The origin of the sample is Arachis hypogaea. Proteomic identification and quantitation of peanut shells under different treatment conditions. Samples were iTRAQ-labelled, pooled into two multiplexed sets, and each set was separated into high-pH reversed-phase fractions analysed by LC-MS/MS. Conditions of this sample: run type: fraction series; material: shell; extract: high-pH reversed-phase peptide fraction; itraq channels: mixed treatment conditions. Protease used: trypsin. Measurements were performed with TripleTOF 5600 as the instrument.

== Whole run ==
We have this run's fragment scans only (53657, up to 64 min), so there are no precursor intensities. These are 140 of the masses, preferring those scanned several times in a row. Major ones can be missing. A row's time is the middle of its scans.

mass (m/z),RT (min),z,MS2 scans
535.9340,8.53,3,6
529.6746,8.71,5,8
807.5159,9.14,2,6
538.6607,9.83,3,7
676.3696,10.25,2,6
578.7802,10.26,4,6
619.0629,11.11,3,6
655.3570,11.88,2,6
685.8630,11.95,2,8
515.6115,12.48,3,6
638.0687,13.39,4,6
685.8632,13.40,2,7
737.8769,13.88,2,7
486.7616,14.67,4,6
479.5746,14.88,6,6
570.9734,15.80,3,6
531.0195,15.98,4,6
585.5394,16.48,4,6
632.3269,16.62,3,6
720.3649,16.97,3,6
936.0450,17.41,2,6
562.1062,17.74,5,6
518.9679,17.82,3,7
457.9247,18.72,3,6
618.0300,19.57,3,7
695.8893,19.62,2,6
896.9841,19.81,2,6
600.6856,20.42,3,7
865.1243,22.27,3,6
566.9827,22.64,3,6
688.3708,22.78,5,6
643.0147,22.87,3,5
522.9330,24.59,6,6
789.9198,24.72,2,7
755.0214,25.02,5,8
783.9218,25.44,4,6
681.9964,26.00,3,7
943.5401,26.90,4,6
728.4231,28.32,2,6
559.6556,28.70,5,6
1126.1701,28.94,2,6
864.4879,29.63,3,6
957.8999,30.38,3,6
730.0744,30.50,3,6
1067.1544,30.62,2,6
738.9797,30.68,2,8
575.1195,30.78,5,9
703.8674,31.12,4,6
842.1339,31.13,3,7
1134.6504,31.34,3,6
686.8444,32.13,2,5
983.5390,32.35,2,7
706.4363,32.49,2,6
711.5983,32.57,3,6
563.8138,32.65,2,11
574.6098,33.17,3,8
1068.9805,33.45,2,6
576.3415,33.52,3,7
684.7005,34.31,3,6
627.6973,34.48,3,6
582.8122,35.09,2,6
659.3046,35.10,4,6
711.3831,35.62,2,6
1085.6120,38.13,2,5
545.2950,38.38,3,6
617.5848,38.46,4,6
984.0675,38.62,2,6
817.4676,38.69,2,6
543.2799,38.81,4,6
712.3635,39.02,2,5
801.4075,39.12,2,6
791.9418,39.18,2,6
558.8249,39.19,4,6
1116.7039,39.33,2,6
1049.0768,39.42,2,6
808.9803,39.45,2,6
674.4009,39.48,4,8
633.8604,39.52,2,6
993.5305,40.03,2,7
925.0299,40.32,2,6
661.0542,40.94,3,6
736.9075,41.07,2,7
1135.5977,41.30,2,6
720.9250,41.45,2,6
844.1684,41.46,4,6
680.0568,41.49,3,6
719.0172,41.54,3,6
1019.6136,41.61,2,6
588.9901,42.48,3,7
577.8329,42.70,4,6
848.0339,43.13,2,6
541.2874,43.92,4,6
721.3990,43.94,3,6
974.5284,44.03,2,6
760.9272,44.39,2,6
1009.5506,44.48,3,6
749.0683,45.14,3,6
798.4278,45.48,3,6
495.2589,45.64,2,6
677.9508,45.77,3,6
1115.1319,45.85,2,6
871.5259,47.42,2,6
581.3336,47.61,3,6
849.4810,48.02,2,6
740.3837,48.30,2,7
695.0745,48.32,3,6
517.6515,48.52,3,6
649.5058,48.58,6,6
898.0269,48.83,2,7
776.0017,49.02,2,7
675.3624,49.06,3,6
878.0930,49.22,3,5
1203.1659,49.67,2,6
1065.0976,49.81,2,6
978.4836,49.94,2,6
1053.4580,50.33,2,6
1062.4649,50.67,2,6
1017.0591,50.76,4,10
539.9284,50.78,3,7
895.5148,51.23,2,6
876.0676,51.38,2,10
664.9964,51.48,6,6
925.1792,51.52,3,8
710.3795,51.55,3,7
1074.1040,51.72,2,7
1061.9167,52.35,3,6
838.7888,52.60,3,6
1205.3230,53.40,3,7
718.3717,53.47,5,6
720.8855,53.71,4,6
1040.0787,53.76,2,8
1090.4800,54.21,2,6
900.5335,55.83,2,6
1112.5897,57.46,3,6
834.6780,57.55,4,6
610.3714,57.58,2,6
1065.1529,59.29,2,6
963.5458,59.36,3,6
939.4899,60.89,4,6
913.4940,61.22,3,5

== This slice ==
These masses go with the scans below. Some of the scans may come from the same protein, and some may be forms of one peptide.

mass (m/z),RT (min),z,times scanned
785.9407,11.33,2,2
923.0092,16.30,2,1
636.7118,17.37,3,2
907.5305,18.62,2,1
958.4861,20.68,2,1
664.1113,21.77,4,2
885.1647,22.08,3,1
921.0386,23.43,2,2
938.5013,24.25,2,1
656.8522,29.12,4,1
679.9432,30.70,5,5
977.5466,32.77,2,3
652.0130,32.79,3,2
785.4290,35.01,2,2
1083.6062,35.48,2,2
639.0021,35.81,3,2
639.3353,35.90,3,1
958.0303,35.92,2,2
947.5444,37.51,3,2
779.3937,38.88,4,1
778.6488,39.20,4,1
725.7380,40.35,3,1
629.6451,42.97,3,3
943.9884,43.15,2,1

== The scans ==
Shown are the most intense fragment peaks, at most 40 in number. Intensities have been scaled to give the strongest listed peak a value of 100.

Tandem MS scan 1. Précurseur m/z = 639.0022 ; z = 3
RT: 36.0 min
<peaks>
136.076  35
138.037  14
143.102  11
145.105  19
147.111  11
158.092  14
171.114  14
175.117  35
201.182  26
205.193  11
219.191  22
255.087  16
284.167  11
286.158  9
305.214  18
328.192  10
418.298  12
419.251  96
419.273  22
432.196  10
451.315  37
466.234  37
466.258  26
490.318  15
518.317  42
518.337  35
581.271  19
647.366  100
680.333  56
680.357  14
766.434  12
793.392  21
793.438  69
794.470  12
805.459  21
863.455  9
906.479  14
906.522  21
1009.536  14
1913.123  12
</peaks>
Leading candidate: (+304.21)-NVEFSQLIVDYQR (0.99)
Protein: Uncharacterized protein (Ahy_A06g028755, A0A445CRR2)
Assigned peaks: Y immonium 136.076, y1-NH3 158.092, y1 175.117, b1 419.251, y3 466.234, a2 490.318, b2 518.317, y4 581.271, b3 647.366, y5 680.333, b5-H2O 863.455, y7 906.522, b6 1009.536

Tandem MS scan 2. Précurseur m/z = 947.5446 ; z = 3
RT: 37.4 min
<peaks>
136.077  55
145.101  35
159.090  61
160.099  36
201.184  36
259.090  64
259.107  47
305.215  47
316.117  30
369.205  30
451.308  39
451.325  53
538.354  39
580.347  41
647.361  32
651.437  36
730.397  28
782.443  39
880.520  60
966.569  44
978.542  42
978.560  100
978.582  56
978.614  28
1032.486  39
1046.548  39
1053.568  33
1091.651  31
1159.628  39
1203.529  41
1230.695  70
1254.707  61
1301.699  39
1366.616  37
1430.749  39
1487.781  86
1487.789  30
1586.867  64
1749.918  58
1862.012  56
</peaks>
Leading candidate: (+304.21)-RADNVWLAAEGVYLPVTETK(+304.21) (0.90)
Protein: MIR domain-containing protein (Ahy_A10g048329, A0A445B4X8)
Assigned peaks: Y immonium 136.077, W immonium 159.090, y1 451.325, y4 782.443, y6 978.582, b6 1046.548, y7 1091.651, b8 1230.695, y8 1254.707, b10 1430.749, b11 1487.789, b12 1586.867, b13 1749.918

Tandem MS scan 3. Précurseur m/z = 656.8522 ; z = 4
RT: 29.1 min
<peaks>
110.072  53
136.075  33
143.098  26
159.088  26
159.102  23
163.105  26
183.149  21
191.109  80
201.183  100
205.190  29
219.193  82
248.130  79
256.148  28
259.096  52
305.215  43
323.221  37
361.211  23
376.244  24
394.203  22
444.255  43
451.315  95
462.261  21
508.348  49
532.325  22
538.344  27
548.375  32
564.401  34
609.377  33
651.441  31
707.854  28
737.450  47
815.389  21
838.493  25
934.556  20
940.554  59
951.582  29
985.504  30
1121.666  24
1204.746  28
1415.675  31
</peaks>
Leading candidate: (+304.21)-DGSGGHLGVGASDFQPWSLK(+304.21) with an M+1 precursor (0.85)
Protein: V-type proton ATPase subunit S1/VOA1 transmembrane domain-containing protein (Ahy_B03g067646, A0A445A7D3)
Assigned peaks: H immonium 110.072, y1 451.315, y2 564.401, y3 651.441, b13(2+) 707.854, b6 815.389, y5 934.556, b8 985.504

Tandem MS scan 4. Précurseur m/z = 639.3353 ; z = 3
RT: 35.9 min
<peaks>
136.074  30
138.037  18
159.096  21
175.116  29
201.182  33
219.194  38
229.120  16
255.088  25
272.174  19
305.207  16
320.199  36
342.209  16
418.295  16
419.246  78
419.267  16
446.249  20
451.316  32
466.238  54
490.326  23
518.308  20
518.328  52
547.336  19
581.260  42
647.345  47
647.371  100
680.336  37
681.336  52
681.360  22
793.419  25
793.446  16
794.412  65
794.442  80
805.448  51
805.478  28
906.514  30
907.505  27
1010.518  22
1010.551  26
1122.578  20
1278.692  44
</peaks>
Compared with scan 1, this peptide measures about 1.00 Da heavier. The peaks in common include scan 1's b2, b3, y1, y3, y4, y5 and y7. Shifted by that mass: scan 1's b6 to 1010.518.
Leading candidate: (+304.21)-NVEFSQ(+0.98)LIVDYQR (0.95)
Protein: Uncharacterized protein (Ahy_A06g028755, A0A445CRR2)
Assigned peaks: Y immonium 136.074, y1 175.116, y3 466.238, a2 490.326, b2 518.328, y4 581.260, b3 647.371, y5 680.336, y6 793.419, b4 794.442, y7 906.514, b6 1010.518, y9 1122.578

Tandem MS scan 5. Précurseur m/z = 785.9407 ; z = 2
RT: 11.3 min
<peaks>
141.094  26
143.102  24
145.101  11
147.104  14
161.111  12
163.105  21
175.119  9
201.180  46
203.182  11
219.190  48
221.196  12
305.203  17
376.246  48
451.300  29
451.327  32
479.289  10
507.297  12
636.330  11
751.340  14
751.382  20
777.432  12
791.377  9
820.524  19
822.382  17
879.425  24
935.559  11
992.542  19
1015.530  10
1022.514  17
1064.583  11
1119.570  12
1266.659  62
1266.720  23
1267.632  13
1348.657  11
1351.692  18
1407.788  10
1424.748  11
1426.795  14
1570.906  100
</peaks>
Leading candidate: (+304.21)-AMEDAGLQK(+304.21) (0.99)
Protein: Luminal-binding protein (Ahy_B03g064609, A0A444ZZY1)
Assigned peaks: b1 376.246, y1 451.327, a2 479.289, b2 507.297, b3 636.330, precursor-NH3(2+) 777.432, y5 820.524, b5 822.382, b6 879.425, y6 935.559, y7 1064.583

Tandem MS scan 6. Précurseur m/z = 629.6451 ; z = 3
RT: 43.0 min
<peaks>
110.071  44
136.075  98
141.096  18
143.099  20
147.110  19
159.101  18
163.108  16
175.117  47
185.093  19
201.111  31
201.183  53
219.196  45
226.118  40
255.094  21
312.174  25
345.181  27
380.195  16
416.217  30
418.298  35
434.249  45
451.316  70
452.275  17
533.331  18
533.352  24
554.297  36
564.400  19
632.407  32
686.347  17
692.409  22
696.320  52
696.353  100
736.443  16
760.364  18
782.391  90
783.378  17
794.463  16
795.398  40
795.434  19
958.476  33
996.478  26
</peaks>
Leading candidate: (+304.21)-EFDVYFPMLEHR (0.99)
Protein: V-type proton ATPase subunit S1/VOA1 transmembrane domain-containing protein (Ahy_B03g067646, A0A445A7D3)
Assigned peaks: H immonium 110.071, Y immonium 136.075, y1 175.117, y2 312.174, b1 434.249, y4 554.297, b3 696.353, y6 782.391, b4 795.398, b5 958.476

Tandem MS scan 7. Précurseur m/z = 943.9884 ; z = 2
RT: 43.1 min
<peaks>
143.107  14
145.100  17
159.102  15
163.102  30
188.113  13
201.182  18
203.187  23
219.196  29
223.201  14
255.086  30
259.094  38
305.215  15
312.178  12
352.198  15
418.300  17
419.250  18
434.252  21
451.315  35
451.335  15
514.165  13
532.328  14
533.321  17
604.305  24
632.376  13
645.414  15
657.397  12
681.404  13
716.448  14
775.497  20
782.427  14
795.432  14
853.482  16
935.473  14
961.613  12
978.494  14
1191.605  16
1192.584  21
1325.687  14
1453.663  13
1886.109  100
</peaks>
Leading candidate: (+304.21)-EFDVYFPMLEHR (0.90)
Protein: V-type proton ATPase subunit S1/VOA1 transmembrane domain-containing protein (Ahy_B03g067646, A0A445A7D3)
Assigned peaks: intact tag 305.215, y2 312.178, b1 434.252, b4 795.432, precursor-NH3(2+) 935.473, y9 1191.605

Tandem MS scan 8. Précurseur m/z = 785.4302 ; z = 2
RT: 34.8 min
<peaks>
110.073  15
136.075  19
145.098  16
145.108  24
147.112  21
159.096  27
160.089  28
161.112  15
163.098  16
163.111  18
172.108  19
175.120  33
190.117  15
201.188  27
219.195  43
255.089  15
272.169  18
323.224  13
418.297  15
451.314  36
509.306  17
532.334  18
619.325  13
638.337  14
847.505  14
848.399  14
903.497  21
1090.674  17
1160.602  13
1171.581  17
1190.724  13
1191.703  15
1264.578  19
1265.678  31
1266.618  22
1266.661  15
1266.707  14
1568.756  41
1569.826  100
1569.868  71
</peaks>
Leading candidate: (+304.21)-GFEATFEVLPR (0.90)
Protein: Transcriptional regulator SLK2 (Ahy_B05g074067, A0A444YXV6)
Assigned peaks: y1 175.120, y2 272.169, b2 509.306, b3 638.337, precursor 1569.868

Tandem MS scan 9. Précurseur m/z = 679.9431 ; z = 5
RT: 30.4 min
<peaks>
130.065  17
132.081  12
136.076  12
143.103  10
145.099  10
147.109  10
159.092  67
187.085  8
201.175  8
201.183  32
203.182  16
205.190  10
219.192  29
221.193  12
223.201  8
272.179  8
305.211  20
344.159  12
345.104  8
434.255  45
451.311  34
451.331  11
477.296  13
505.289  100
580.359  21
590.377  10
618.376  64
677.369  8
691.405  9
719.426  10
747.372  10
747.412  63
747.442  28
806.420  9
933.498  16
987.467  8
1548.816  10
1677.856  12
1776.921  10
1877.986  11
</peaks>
Leading candidate: (+304.21)-EALEWLDDNQTVEK(+304.21)EDYEEK(+304.21) (0.99)
Protein: Luminal-binding protein (Ahy_B03g064609, A0A444ZZY1)
Assigned peaks: Y immonium 136.076, W immonium 159.092, intact tag 305.211, int. DDN 345.104, b1 434.255, y1 451.311, a2 477.296, b2 505.289, y2 580.359, a3 590.377, b3 618.376, int. K(+304.21)ED 677.369, y3-H2O 691.405, b4 747.412, b5 933.498, y7 1548.816, y8 1677.856, y9 1776.921, y10 1877.986

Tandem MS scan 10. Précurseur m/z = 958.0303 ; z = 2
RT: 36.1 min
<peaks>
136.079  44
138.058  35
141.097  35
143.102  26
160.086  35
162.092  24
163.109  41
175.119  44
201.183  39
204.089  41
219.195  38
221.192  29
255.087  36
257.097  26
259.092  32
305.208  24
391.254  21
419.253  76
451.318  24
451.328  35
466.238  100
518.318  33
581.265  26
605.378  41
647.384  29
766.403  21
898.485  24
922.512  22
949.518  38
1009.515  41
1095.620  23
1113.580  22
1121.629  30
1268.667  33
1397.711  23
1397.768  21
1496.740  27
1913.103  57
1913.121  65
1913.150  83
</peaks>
The same neutral mass as scan 1, at another charge and at about the same time. Shared peaks include scan 1's b1, b2, b6, y1, y3 and y4.
Leading candidate: (+304.21)-NVEFSQLIVDYQR (0.99)
Protein: Uncharacterized protein (Ahy_A06g028755, A0A445CRR2)
Assigned peaks: y1 175.119, a1 391.254, b1 419.253, y3 466.238, b2 518.318, y4 581.265, precursor-NH3(2+) 949.518, b6 1009.515, y10 1268.667, y11 1397.711, y12 1496.740

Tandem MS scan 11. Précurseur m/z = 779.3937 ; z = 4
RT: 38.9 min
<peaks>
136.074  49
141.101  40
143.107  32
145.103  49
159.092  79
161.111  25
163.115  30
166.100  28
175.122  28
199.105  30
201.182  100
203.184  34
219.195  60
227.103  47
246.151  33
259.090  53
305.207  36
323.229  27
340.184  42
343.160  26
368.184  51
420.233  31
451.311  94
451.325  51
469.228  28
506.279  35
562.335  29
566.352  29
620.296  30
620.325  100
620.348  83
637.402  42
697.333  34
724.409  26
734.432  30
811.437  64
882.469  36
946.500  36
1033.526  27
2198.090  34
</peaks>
Leading candidate: (+304.21)-SNNPLDTATPEIEEVSEVASSGEK(+304.21) with an M+3 precursor (0.90)
Protein: Lunapark zinc ribbon domain-containing protein (Ahy_B06g085482, A0A444YUP8)
Assigned peaks: intact tag 305.207, int. PEI 340.184, y1 451.325, int. PEIE 469.228, b2 506.279, y2-H2O 562.335, b3 620.325, y3-NH3 620.348, int. PEIEEV 697.333, y4 724.409, y5 811.437, y6 882.469, y17(2+) 1033.526

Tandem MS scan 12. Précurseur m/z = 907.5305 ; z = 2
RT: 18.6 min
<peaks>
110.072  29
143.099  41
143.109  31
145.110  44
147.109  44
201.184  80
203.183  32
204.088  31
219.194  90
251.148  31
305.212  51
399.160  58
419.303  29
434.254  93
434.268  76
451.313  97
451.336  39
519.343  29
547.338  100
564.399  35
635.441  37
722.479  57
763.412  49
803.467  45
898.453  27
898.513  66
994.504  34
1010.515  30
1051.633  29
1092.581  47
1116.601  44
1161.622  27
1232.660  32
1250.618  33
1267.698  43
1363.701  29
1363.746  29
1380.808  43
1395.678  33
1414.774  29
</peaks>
Leading candidate: (+304.21)-EISETEVSALK(+304.21) (0.99)
Protein: Uncharacterized protein (Ahy_A06g028755, A0A445CRR2)
Assigned peaks: intact tag 305.212, b1 434.254, y1 451.313, a2 519.343, b2 547.338, y2 564.399, y3 635.441, y4 722.479, b4 763.412, precursor-H2O(2+) 898.513, y7 1051.633, b7 1092.581, b9 1250.618, y9 1267.698, b10 1363.746, y10 1380.808

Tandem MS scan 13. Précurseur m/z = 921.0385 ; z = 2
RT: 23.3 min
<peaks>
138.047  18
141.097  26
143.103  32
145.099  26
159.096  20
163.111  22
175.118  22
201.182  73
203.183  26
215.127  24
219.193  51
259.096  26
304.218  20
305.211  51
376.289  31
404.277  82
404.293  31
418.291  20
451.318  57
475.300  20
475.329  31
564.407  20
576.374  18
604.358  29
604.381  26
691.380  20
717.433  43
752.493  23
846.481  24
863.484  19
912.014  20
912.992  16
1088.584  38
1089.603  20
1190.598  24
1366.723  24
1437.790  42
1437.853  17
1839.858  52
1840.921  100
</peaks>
Leading candidate: (+304.21)-VAELENETSLK(+304.21) (0.99)
Protein: Uncharacterized protein (Ahy_A06g028755, A0A445CRR2)
Assigned peaks: intact tag 305.211, a1 376.289, b1 404.277, y1 451.318, y2 564.407, a3 576.374, b3 604.358, b4 717.433, y4 752.493, b5 846.481, precursor-H2O(2+) 912.014, b8 1190.598, y9 1366.723, y10 1437.790

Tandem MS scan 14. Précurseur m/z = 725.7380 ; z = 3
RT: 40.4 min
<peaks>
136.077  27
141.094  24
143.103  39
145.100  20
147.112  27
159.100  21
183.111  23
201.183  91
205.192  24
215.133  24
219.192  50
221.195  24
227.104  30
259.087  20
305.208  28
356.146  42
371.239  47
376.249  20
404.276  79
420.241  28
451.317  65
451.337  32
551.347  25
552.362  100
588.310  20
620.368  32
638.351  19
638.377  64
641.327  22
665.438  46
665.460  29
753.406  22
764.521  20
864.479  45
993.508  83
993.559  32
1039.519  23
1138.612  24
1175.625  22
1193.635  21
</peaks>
Leading candidate: (+304.21)-VFSPEEISAM(+15.99)VLTK(+304.21) (0.99)
Protein: Luminal-binding protein (Ahy_B03g064609, A0A444ZZY1)
Assigned peaks: int. PE 227.104, int. PEE 356.146, b1 404.276, y1 451.317, b2 551.347, y2 552.362, b3-H2O 620.368, b3 638.377, y3 665.460, y4 764.521, b5 864.479, b6 993.508, b8-H2O 1175.625, b8 1193.635

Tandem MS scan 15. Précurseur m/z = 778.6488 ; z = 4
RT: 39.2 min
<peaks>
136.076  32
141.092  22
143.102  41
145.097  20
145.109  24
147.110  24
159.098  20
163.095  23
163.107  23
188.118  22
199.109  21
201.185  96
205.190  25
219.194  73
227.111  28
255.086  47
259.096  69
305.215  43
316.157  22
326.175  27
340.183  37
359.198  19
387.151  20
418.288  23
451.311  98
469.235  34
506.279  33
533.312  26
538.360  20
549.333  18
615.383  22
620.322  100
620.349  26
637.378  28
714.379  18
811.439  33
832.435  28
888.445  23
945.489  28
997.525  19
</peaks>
Leading candidate: (+304.21)-SNNPLDTATPEIEEVSEVASSGEK(+304.21) (0.90)
Protein: Lunapark zinc ribbon domain-containing protein (Ahy_B06g085482, A0A444YUP8)
Assigned peaks: int. PEI 340.183, y1 451.311, b2 506.279, b3 620.322, y3-NH3 620.349, y3 637.378, y5 811.439, b6 945.489

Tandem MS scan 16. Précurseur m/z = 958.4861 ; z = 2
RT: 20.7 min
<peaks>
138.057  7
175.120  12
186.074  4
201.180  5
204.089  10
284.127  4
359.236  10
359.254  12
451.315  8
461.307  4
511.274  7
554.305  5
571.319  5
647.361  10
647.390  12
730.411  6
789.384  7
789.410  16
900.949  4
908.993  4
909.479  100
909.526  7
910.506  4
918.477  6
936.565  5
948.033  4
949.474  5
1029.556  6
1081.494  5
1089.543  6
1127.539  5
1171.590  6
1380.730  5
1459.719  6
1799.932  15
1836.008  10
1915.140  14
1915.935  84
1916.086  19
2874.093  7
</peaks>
Leading candidate: IHDAVVTVPAYFNDAQR (0.60)
Protein: Luminal-binding protein (Ahy_B03g064609, A0A444ZZY1), if the peptide is right
Assigned peaks: y1 175.120, precursor-H2O(2+) 949.474, y9 1081.494

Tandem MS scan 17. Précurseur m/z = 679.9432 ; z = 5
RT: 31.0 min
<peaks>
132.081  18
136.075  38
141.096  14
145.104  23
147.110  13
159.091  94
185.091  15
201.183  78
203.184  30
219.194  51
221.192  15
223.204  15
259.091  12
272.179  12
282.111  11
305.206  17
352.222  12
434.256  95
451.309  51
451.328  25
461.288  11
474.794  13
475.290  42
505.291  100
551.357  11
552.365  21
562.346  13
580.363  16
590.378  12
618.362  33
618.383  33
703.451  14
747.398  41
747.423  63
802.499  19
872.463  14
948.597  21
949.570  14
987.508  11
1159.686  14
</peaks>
Same precursor as scan 9. The peaks in common include scan 9's b1, b2, b3, b4 and y2.
Leading candidate: (+304.21)-EALEWLDDNQTVEK(+304.21)EDYEEK(+304.21) (0.90)
Protein: Luminal-binding protein (Ahy_B03g064609, A0A444ZZY1)
Assigned peaks: Y immonium 136.075, W immonium 159.091, int. EE 259.091, b1 434.256, b2 505.291, y2-H2O 562.346, y2 580.363, a3 590.378, b3 618.383, b4 747.423, y4 872.463, y5 987.508

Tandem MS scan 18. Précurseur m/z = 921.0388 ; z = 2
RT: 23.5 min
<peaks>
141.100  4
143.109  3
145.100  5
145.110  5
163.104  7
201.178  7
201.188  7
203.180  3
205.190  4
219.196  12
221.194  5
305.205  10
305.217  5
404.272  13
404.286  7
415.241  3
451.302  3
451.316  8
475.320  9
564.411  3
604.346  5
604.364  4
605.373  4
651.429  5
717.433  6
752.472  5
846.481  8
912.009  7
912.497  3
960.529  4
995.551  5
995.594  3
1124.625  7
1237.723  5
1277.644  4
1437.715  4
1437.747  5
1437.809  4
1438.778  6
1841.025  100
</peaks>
The same precursor as scan 13 and at about the same time. The peaks in common include that scan's b1, b3, b4, b5, y1 and y2.
Leading candidate: (+304.21)-VAELENETSLK(+304.21) (0.99)
Protein: Uncharacterized protein (Ahy_A06g028755, A0A445CRR2)
Assigned peaks: b1 404.286, y1 451.316, b2 475.320, y2 564.411, b3 604.364, y3 651.429, b4 717.433, y4 752.472, b5 846.481, precursor-H2O(2+) 912.009, precursor-NH3(2+) 912.497, b6 960.529, y6 995.551, y7 1124.625, b9 1277.644, y10 1437.747, precursor 1841.025

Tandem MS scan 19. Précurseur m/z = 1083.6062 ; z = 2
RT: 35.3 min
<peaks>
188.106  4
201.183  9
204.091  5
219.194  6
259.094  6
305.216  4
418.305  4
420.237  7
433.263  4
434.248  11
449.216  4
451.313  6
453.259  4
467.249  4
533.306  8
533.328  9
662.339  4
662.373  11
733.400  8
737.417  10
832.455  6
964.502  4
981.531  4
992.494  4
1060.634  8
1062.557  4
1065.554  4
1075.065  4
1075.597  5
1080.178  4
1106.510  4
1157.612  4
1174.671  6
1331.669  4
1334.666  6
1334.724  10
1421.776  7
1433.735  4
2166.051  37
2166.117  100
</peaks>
Leading candidate: (+304.21)-EVEAVC(+57.02)NPIITAVYQR (0.90)
Protein: Luminal-binding protein (Ahy_B03g064609, A0A444ZZY1)
Assigned peaks: b1 434.248, y3-NH3 449.216, b2 533.328, b3 662.373, b4 733.400, b5 832.455, a6 964.502, b6 992.494, y9 1060.634, precursor-NH3(2+) 1075.065, y10-NH3 1157.612, y10 1174.671, y11 1334.666, y12 1433.735

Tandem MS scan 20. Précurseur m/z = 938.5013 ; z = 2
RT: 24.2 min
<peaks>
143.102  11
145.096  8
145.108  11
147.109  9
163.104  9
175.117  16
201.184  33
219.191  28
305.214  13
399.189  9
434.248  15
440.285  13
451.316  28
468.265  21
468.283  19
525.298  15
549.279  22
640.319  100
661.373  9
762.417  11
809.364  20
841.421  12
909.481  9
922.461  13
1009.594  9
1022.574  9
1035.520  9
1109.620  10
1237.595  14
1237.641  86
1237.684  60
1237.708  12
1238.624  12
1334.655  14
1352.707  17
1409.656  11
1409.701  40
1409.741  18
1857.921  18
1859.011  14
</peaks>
Leading candidate: (+304.21)-EDMELIGSMDK(+304.21) (0.99)
Protein: NADP-dependent oxidoreductase domain-containing protein (Ahy_B03g068028, A0A445A8S3)
Assigned peaks: b1 434.248, y1 451.316, y7-H2O(2+) 525.298, b2 549.279, b4 809.364, b5 922.461, b6 1035.520

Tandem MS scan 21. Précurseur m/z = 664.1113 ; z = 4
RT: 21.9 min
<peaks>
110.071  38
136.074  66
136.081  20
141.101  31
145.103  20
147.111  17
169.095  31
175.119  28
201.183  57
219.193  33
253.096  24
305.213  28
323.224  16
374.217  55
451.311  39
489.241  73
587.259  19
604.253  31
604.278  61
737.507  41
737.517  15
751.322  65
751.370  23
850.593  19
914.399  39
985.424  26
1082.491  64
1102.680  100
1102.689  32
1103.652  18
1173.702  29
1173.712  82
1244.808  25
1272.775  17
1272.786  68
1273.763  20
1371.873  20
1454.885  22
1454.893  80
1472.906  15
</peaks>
Leading candidate: (+304.21)-K(+304.21)IHDAVVTVPAYFN(+0.98)DAQR (0.99)
Protein: Luminal-binding protein (Ahy_B03g064609, A0A444ZZY1)
Assigned peaks: H immonium 110.071, Y immonium 136.074, int. PA-CO 141.101, int. PA 169.095, y1 175.119, intact tag 305.213, y3 374.217, y4 489.241, y5 604.278, b1 737.517, y6 751.322, b2 850.593, y7 914.399, y8 985.424, y9 1082.491, b4 1102.680, b5 1173.712, b6 1272.786, b7 1371.873, b8-H2O 1454.893, b8 1472.906

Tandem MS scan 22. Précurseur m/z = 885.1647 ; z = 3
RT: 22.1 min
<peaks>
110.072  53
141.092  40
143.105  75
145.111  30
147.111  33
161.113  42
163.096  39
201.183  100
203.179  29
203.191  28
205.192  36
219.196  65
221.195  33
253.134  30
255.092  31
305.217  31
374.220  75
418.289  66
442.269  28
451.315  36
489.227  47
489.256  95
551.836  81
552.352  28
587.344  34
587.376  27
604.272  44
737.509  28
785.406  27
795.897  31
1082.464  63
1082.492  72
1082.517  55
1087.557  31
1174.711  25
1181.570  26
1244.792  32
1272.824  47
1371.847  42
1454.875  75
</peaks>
Leading candidate: (+304.21)-K(+304.21)IHDAVVTVPAYFN(+0.98)DAQR (0.35)
Protein: Luminal-binding protein (Ahy_B03g064609, A0A444ZZY1), if the peptide is right
Assigned peaks: H immonium 110.072, y3 374.220, b4(2+) 551.836, y5 604.272, b1 737.509, y9 1082.492, y10 1181.570, b7 1371.847, b8-H2O 1454.875

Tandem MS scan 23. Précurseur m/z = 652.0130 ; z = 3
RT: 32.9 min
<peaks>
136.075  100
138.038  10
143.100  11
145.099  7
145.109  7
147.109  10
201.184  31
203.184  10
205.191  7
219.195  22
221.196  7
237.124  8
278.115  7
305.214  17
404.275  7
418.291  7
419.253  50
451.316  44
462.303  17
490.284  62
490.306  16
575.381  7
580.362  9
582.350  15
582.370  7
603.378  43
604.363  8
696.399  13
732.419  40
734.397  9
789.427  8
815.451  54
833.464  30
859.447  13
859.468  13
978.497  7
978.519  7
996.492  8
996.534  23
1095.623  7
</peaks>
Leading candidate: (+304.21)-NALETYVYNMK(+304.21) (0.99)
Protein: Luminal-binding protein (Ahy_B03g064609, A0A444ZZY1)
Assigned peaks: Y immonium 136.075, int. YN 278.115, intact tag 305.214, b1 419.253, y1 451.316, a2 462.303, b2 490.284, a3 575.381, y2 582.350, b3 603.378, y3 696.399, b4 732.419, b5-H2O 815.451, b5 833.464, y4 859.468, b6-H2O 978.519, b6 996.534

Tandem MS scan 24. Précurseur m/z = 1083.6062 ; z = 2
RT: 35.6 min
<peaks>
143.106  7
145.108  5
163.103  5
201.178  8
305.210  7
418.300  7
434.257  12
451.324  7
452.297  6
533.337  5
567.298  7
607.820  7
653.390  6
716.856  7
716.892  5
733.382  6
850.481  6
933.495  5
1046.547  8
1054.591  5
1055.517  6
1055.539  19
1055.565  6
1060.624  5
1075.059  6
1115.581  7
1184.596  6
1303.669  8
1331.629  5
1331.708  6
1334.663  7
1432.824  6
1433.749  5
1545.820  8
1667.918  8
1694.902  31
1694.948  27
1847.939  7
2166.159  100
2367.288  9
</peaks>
The same precursor as scan 19 and at about the same time. Recurring here: scan 19's b1, y9, y11 and y12.
Leading candidate: (+304.21)-EVEAVC(+57.02)NPIITAVYQR (0.90)
Protein: Luminal-binding protein (Ahy_B03g064609, A0A444ZZY1)
Assigned peaks: b1 434.257, y7 850.481, y9 1060.624, precursor-NH3(2+) 1075.059, y11 1334.663, y12 1433.749, precursor 2166.159

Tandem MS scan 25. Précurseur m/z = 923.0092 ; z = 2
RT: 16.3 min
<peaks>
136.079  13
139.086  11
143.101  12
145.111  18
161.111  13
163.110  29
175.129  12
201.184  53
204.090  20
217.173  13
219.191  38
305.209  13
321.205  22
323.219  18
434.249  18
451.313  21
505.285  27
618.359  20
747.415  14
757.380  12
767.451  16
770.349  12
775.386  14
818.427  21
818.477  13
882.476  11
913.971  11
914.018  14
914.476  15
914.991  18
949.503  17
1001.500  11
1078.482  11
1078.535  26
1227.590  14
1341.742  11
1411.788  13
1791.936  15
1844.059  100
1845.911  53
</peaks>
Leading candidate: (+304.21)-EALEAMETQSK(+304.21) (0.99)
Protein: ATP synthase 24 kDa subunit, mitochondrial (Ahy_A03g011981, A0A445DS79)
Assigned peaks: intact tag 305.209, b1 434.249, y1 451.313, b2 505.285, b4 747.415, y4 767.451, precursor-H2O(2+) 913.971, precursor-NH3(2+) 914.476, b6 949.503, b7 1078.535, y8 1227.590

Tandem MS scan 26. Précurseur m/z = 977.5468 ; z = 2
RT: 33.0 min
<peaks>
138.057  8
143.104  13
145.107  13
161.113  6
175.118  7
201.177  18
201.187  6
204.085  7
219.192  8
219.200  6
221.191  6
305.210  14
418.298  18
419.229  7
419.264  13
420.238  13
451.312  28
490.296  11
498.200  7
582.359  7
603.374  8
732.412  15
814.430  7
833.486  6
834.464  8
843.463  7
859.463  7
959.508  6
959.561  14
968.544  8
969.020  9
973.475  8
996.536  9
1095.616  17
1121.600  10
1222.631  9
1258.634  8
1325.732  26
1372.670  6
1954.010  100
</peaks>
The same neutral mass as scan 23, in a different charge state and at about the same time. Recurring here: scan 23's b2, b3, b4, b6, y1, y2 and y4.
Leading candidate: (+304.21)-NALETYVYNMK(+304.21) (0.99)
Protein: Luminal-binding protein (Ahy_B03g064609, A0A444ZZY1)
Assigned peaks: y1 451.312, b2 490.296, y2 582.359, b3 603.374, b4 732.412, y4 859.463, precursor-H2O(2+) 968.544, precursor-NH3(2+) 969.020, b6 996.536, b7 1095.616, y6 1121.600, y7 1222.631

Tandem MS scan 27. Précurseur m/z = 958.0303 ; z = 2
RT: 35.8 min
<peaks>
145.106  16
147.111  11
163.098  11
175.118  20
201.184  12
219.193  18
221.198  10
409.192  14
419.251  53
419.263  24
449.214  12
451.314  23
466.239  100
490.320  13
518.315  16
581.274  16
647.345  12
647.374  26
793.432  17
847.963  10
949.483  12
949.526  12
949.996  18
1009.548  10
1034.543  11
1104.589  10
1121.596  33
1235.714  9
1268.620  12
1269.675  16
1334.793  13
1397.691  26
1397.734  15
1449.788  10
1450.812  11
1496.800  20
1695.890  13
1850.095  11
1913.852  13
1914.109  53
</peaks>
The same precursor as scan 10 and at about the same time. Recurring here: that scan's b1, b2, y1, y3, y4 and y11.
Leading candidate: (+304.21)-NVEFSQLIVDYQR (0.99)
Protein: Uncharacterized protein (Ahy_A06g028755, A0A445CRR2)
Assigned peaks: y1 175.118, b1 419.251, y3-NH3 449.214, y3 466.239, a2 490.320, b2 518.315, y4 581.274, b3 647.374, y6 793.432, precursor-NH3(2+) 949.483, y8 1034.543, b7-H2O 1104.589, y9 1121.596, b8 1235.714, y11 1397.691, b10 1449.788, y12 1496.800

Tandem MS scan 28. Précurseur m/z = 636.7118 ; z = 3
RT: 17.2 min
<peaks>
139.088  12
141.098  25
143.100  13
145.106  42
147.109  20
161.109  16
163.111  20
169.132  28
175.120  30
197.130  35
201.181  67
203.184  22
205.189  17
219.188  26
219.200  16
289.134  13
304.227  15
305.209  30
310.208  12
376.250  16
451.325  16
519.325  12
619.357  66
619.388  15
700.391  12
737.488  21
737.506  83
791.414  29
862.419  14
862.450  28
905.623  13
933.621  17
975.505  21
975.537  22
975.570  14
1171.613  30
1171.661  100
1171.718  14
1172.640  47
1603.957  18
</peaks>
Leading candidate: (+304.21)-K(+304.21)PVIAGDTLVMR (0.99)
Protein: 3-hydroxyacyl-[acyl-carrier-protein] dehydratase (Ahy_A03g010542, A0A445DMN9)
Assigned peaks: y1 175.120, y2-NH3 289.134, y5 619.357, b1 737.506, y7 791.414, y8 862.450, y9 975.537, y11 1171.661

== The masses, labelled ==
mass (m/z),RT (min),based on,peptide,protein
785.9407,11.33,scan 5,(+304.21)-AMEDAGLQK(+304.21),Luminal-binding protein (A0A444ZZY1)
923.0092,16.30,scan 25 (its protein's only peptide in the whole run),(+304.21)-EALEAMETQSK(+304.21),"ATP synthase 24 kDa subunit, mitochondrial (A0A445DS79) (rests on one peptide)"
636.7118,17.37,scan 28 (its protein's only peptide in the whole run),(+304.21)-K(+304.21)PVIAGDTLVMR,3-hydroxyacyl-[acyl-carrier-protein] dehydratase (A0A445DMN9) (rests on one peptide)
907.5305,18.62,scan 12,(+304.21)-EISETEVSALK(+304.21),Uncharacterized protein (A0A445CRR2)
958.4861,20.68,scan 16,IHDAVVTVPAYFNDAQR (uncertain),"Luminal-binding protein (A0A444ZZY1), if the peptide is right"
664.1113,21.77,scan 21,(+304.21)-K(+304.21)IHDAVVTVPAYFN(+0.98)DAQR,Luminal-binding protein (A0A444ZZY1)
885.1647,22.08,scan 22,(+304.21)-K(+304.21)IHDAVVTVPAYFN(+0.98)DAQR (only a guess),"Luminal-binding protein (A0A444ZZY1), if the peptide is right"
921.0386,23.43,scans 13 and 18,(+304.21)-VAELENETSLK(+304.21),Uncharacterized protein (A0A445CRR2)
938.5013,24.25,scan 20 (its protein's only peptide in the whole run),(+304.21)-EDMELIGSMDK(+304.21),NADP-dependent oxidoreductase domain-containing protein (A0A445A8S3) (rests on one peptide)
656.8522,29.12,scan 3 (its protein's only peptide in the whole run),(+304.21)-DGSGGHLGVGASDFQPWSLK(+304.21) with an M+1 precursor,V-type proton ATPase subunit S1/VOA1 transmembrane domain-containing protein (A0A445A7D3) (rests on one peptide)
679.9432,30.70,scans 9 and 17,(+304.21)-EALEWLDDNQTVEK(+304.21)EDYEEK(+304.21),Luminal-binding protein (A0A444ZZY1)
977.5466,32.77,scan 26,(+304.21)-NALETYVYNMK(+304.21),Luminal-binding protein (A0A444ZZY1)
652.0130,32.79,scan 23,(+304.21)-NALETYVYNMK(+304.21),Luminal-binding protein (A0A444ZZY1)
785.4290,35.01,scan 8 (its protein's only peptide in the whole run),(+304.21)-GFEATFEVLPR,Transcriptional regulator SLK2 (A0A444YXV6) (rests on one peptide)
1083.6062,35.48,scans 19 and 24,(+304.21)-EVEAVC(+57.02)NPIITAVYQR,Luminal-binding protein (A0A444ZZY1)
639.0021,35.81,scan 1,(+304.21)-NVEFSQLIVDYQR,Uncharacterized protein (A0A445CRR2)
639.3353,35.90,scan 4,(+304.21)-NVEFSQ(+0.98)LIVDYQR,Uncharacterized protein (A0A445CRR2)
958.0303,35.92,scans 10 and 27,(+304.21)-NVEFSQLIVDYQR,Uncharacterized protein (A0A445CRR2)
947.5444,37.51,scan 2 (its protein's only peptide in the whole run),(+304.21)-RADNVWLAAEGVYLPVTETK(+304.21),MIR domain-containing protein (A0A445B4X8) (rests on one peptide)
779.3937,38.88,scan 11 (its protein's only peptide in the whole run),(+304.21)-SNNPLDTATPEIEEVSEVASSGEK(+304.21) with an M+3 precursor,Lunapark zinc ribbon domain-containing protein (A0A444YUP8) (rests on one peptide)
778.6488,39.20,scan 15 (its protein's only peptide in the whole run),(+304.21)-SNNPLDTATPEIEEVSEVASSGEK(+304.21),Lunapark zinc ribbon domain-containing protein (A0A444YUP8) (rests on one peptide)
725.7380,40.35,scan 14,(+304.21)-VFSPEEISAM(+15.99)VLTK(+304.21),Luminal-binding protein (A0A444ZZY1)
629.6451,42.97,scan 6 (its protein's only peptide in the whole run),(+304.21)-EFDVYFPMLEHR,V-type proton ATPase subunit S1/VOA1 transmembrane domain-containing protein (A0A445A7D3) (rests on one peptide)
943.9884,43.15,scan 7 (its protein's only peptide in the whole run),(+304.21)-EFDVYFPMLEHR,V-type proton ATPase subunit S1/VOA1 transmembrane domain-containing protein (A0A445A7D3) (rests on one peptide)

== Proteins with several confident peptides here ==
- Scans 1, 4, 10, 12, 13, 18 and 27: 3 peptides of Uncharacterized protein (Ahy_A06g028755, A0A445CRR2). These scans cover residues 752-764, 1016-1026 and 1215-1225 of its 2067 residues.
- Scans 3, 6 and 7: 2 peptides of V-type proton ATPase subunit S1/VOA1 transmembrane domain-containing protein (Ahy_B03g067646, A0A445A7D3). These scans cover residues 146-165 and 328-339 of its 792 residues.
- Scans 5, 9, 14, 17, 19, 21, 23, 24 and 26: 6 peptides of Luminal-binding protein (Ahy_B03g064609, A0A444ZZY1). These scans cover residues 145-158, 170-187, 351-359, 571-581, 608-627 and 630-645 of its 668 residues. Scans 16 and 22 may belong here too.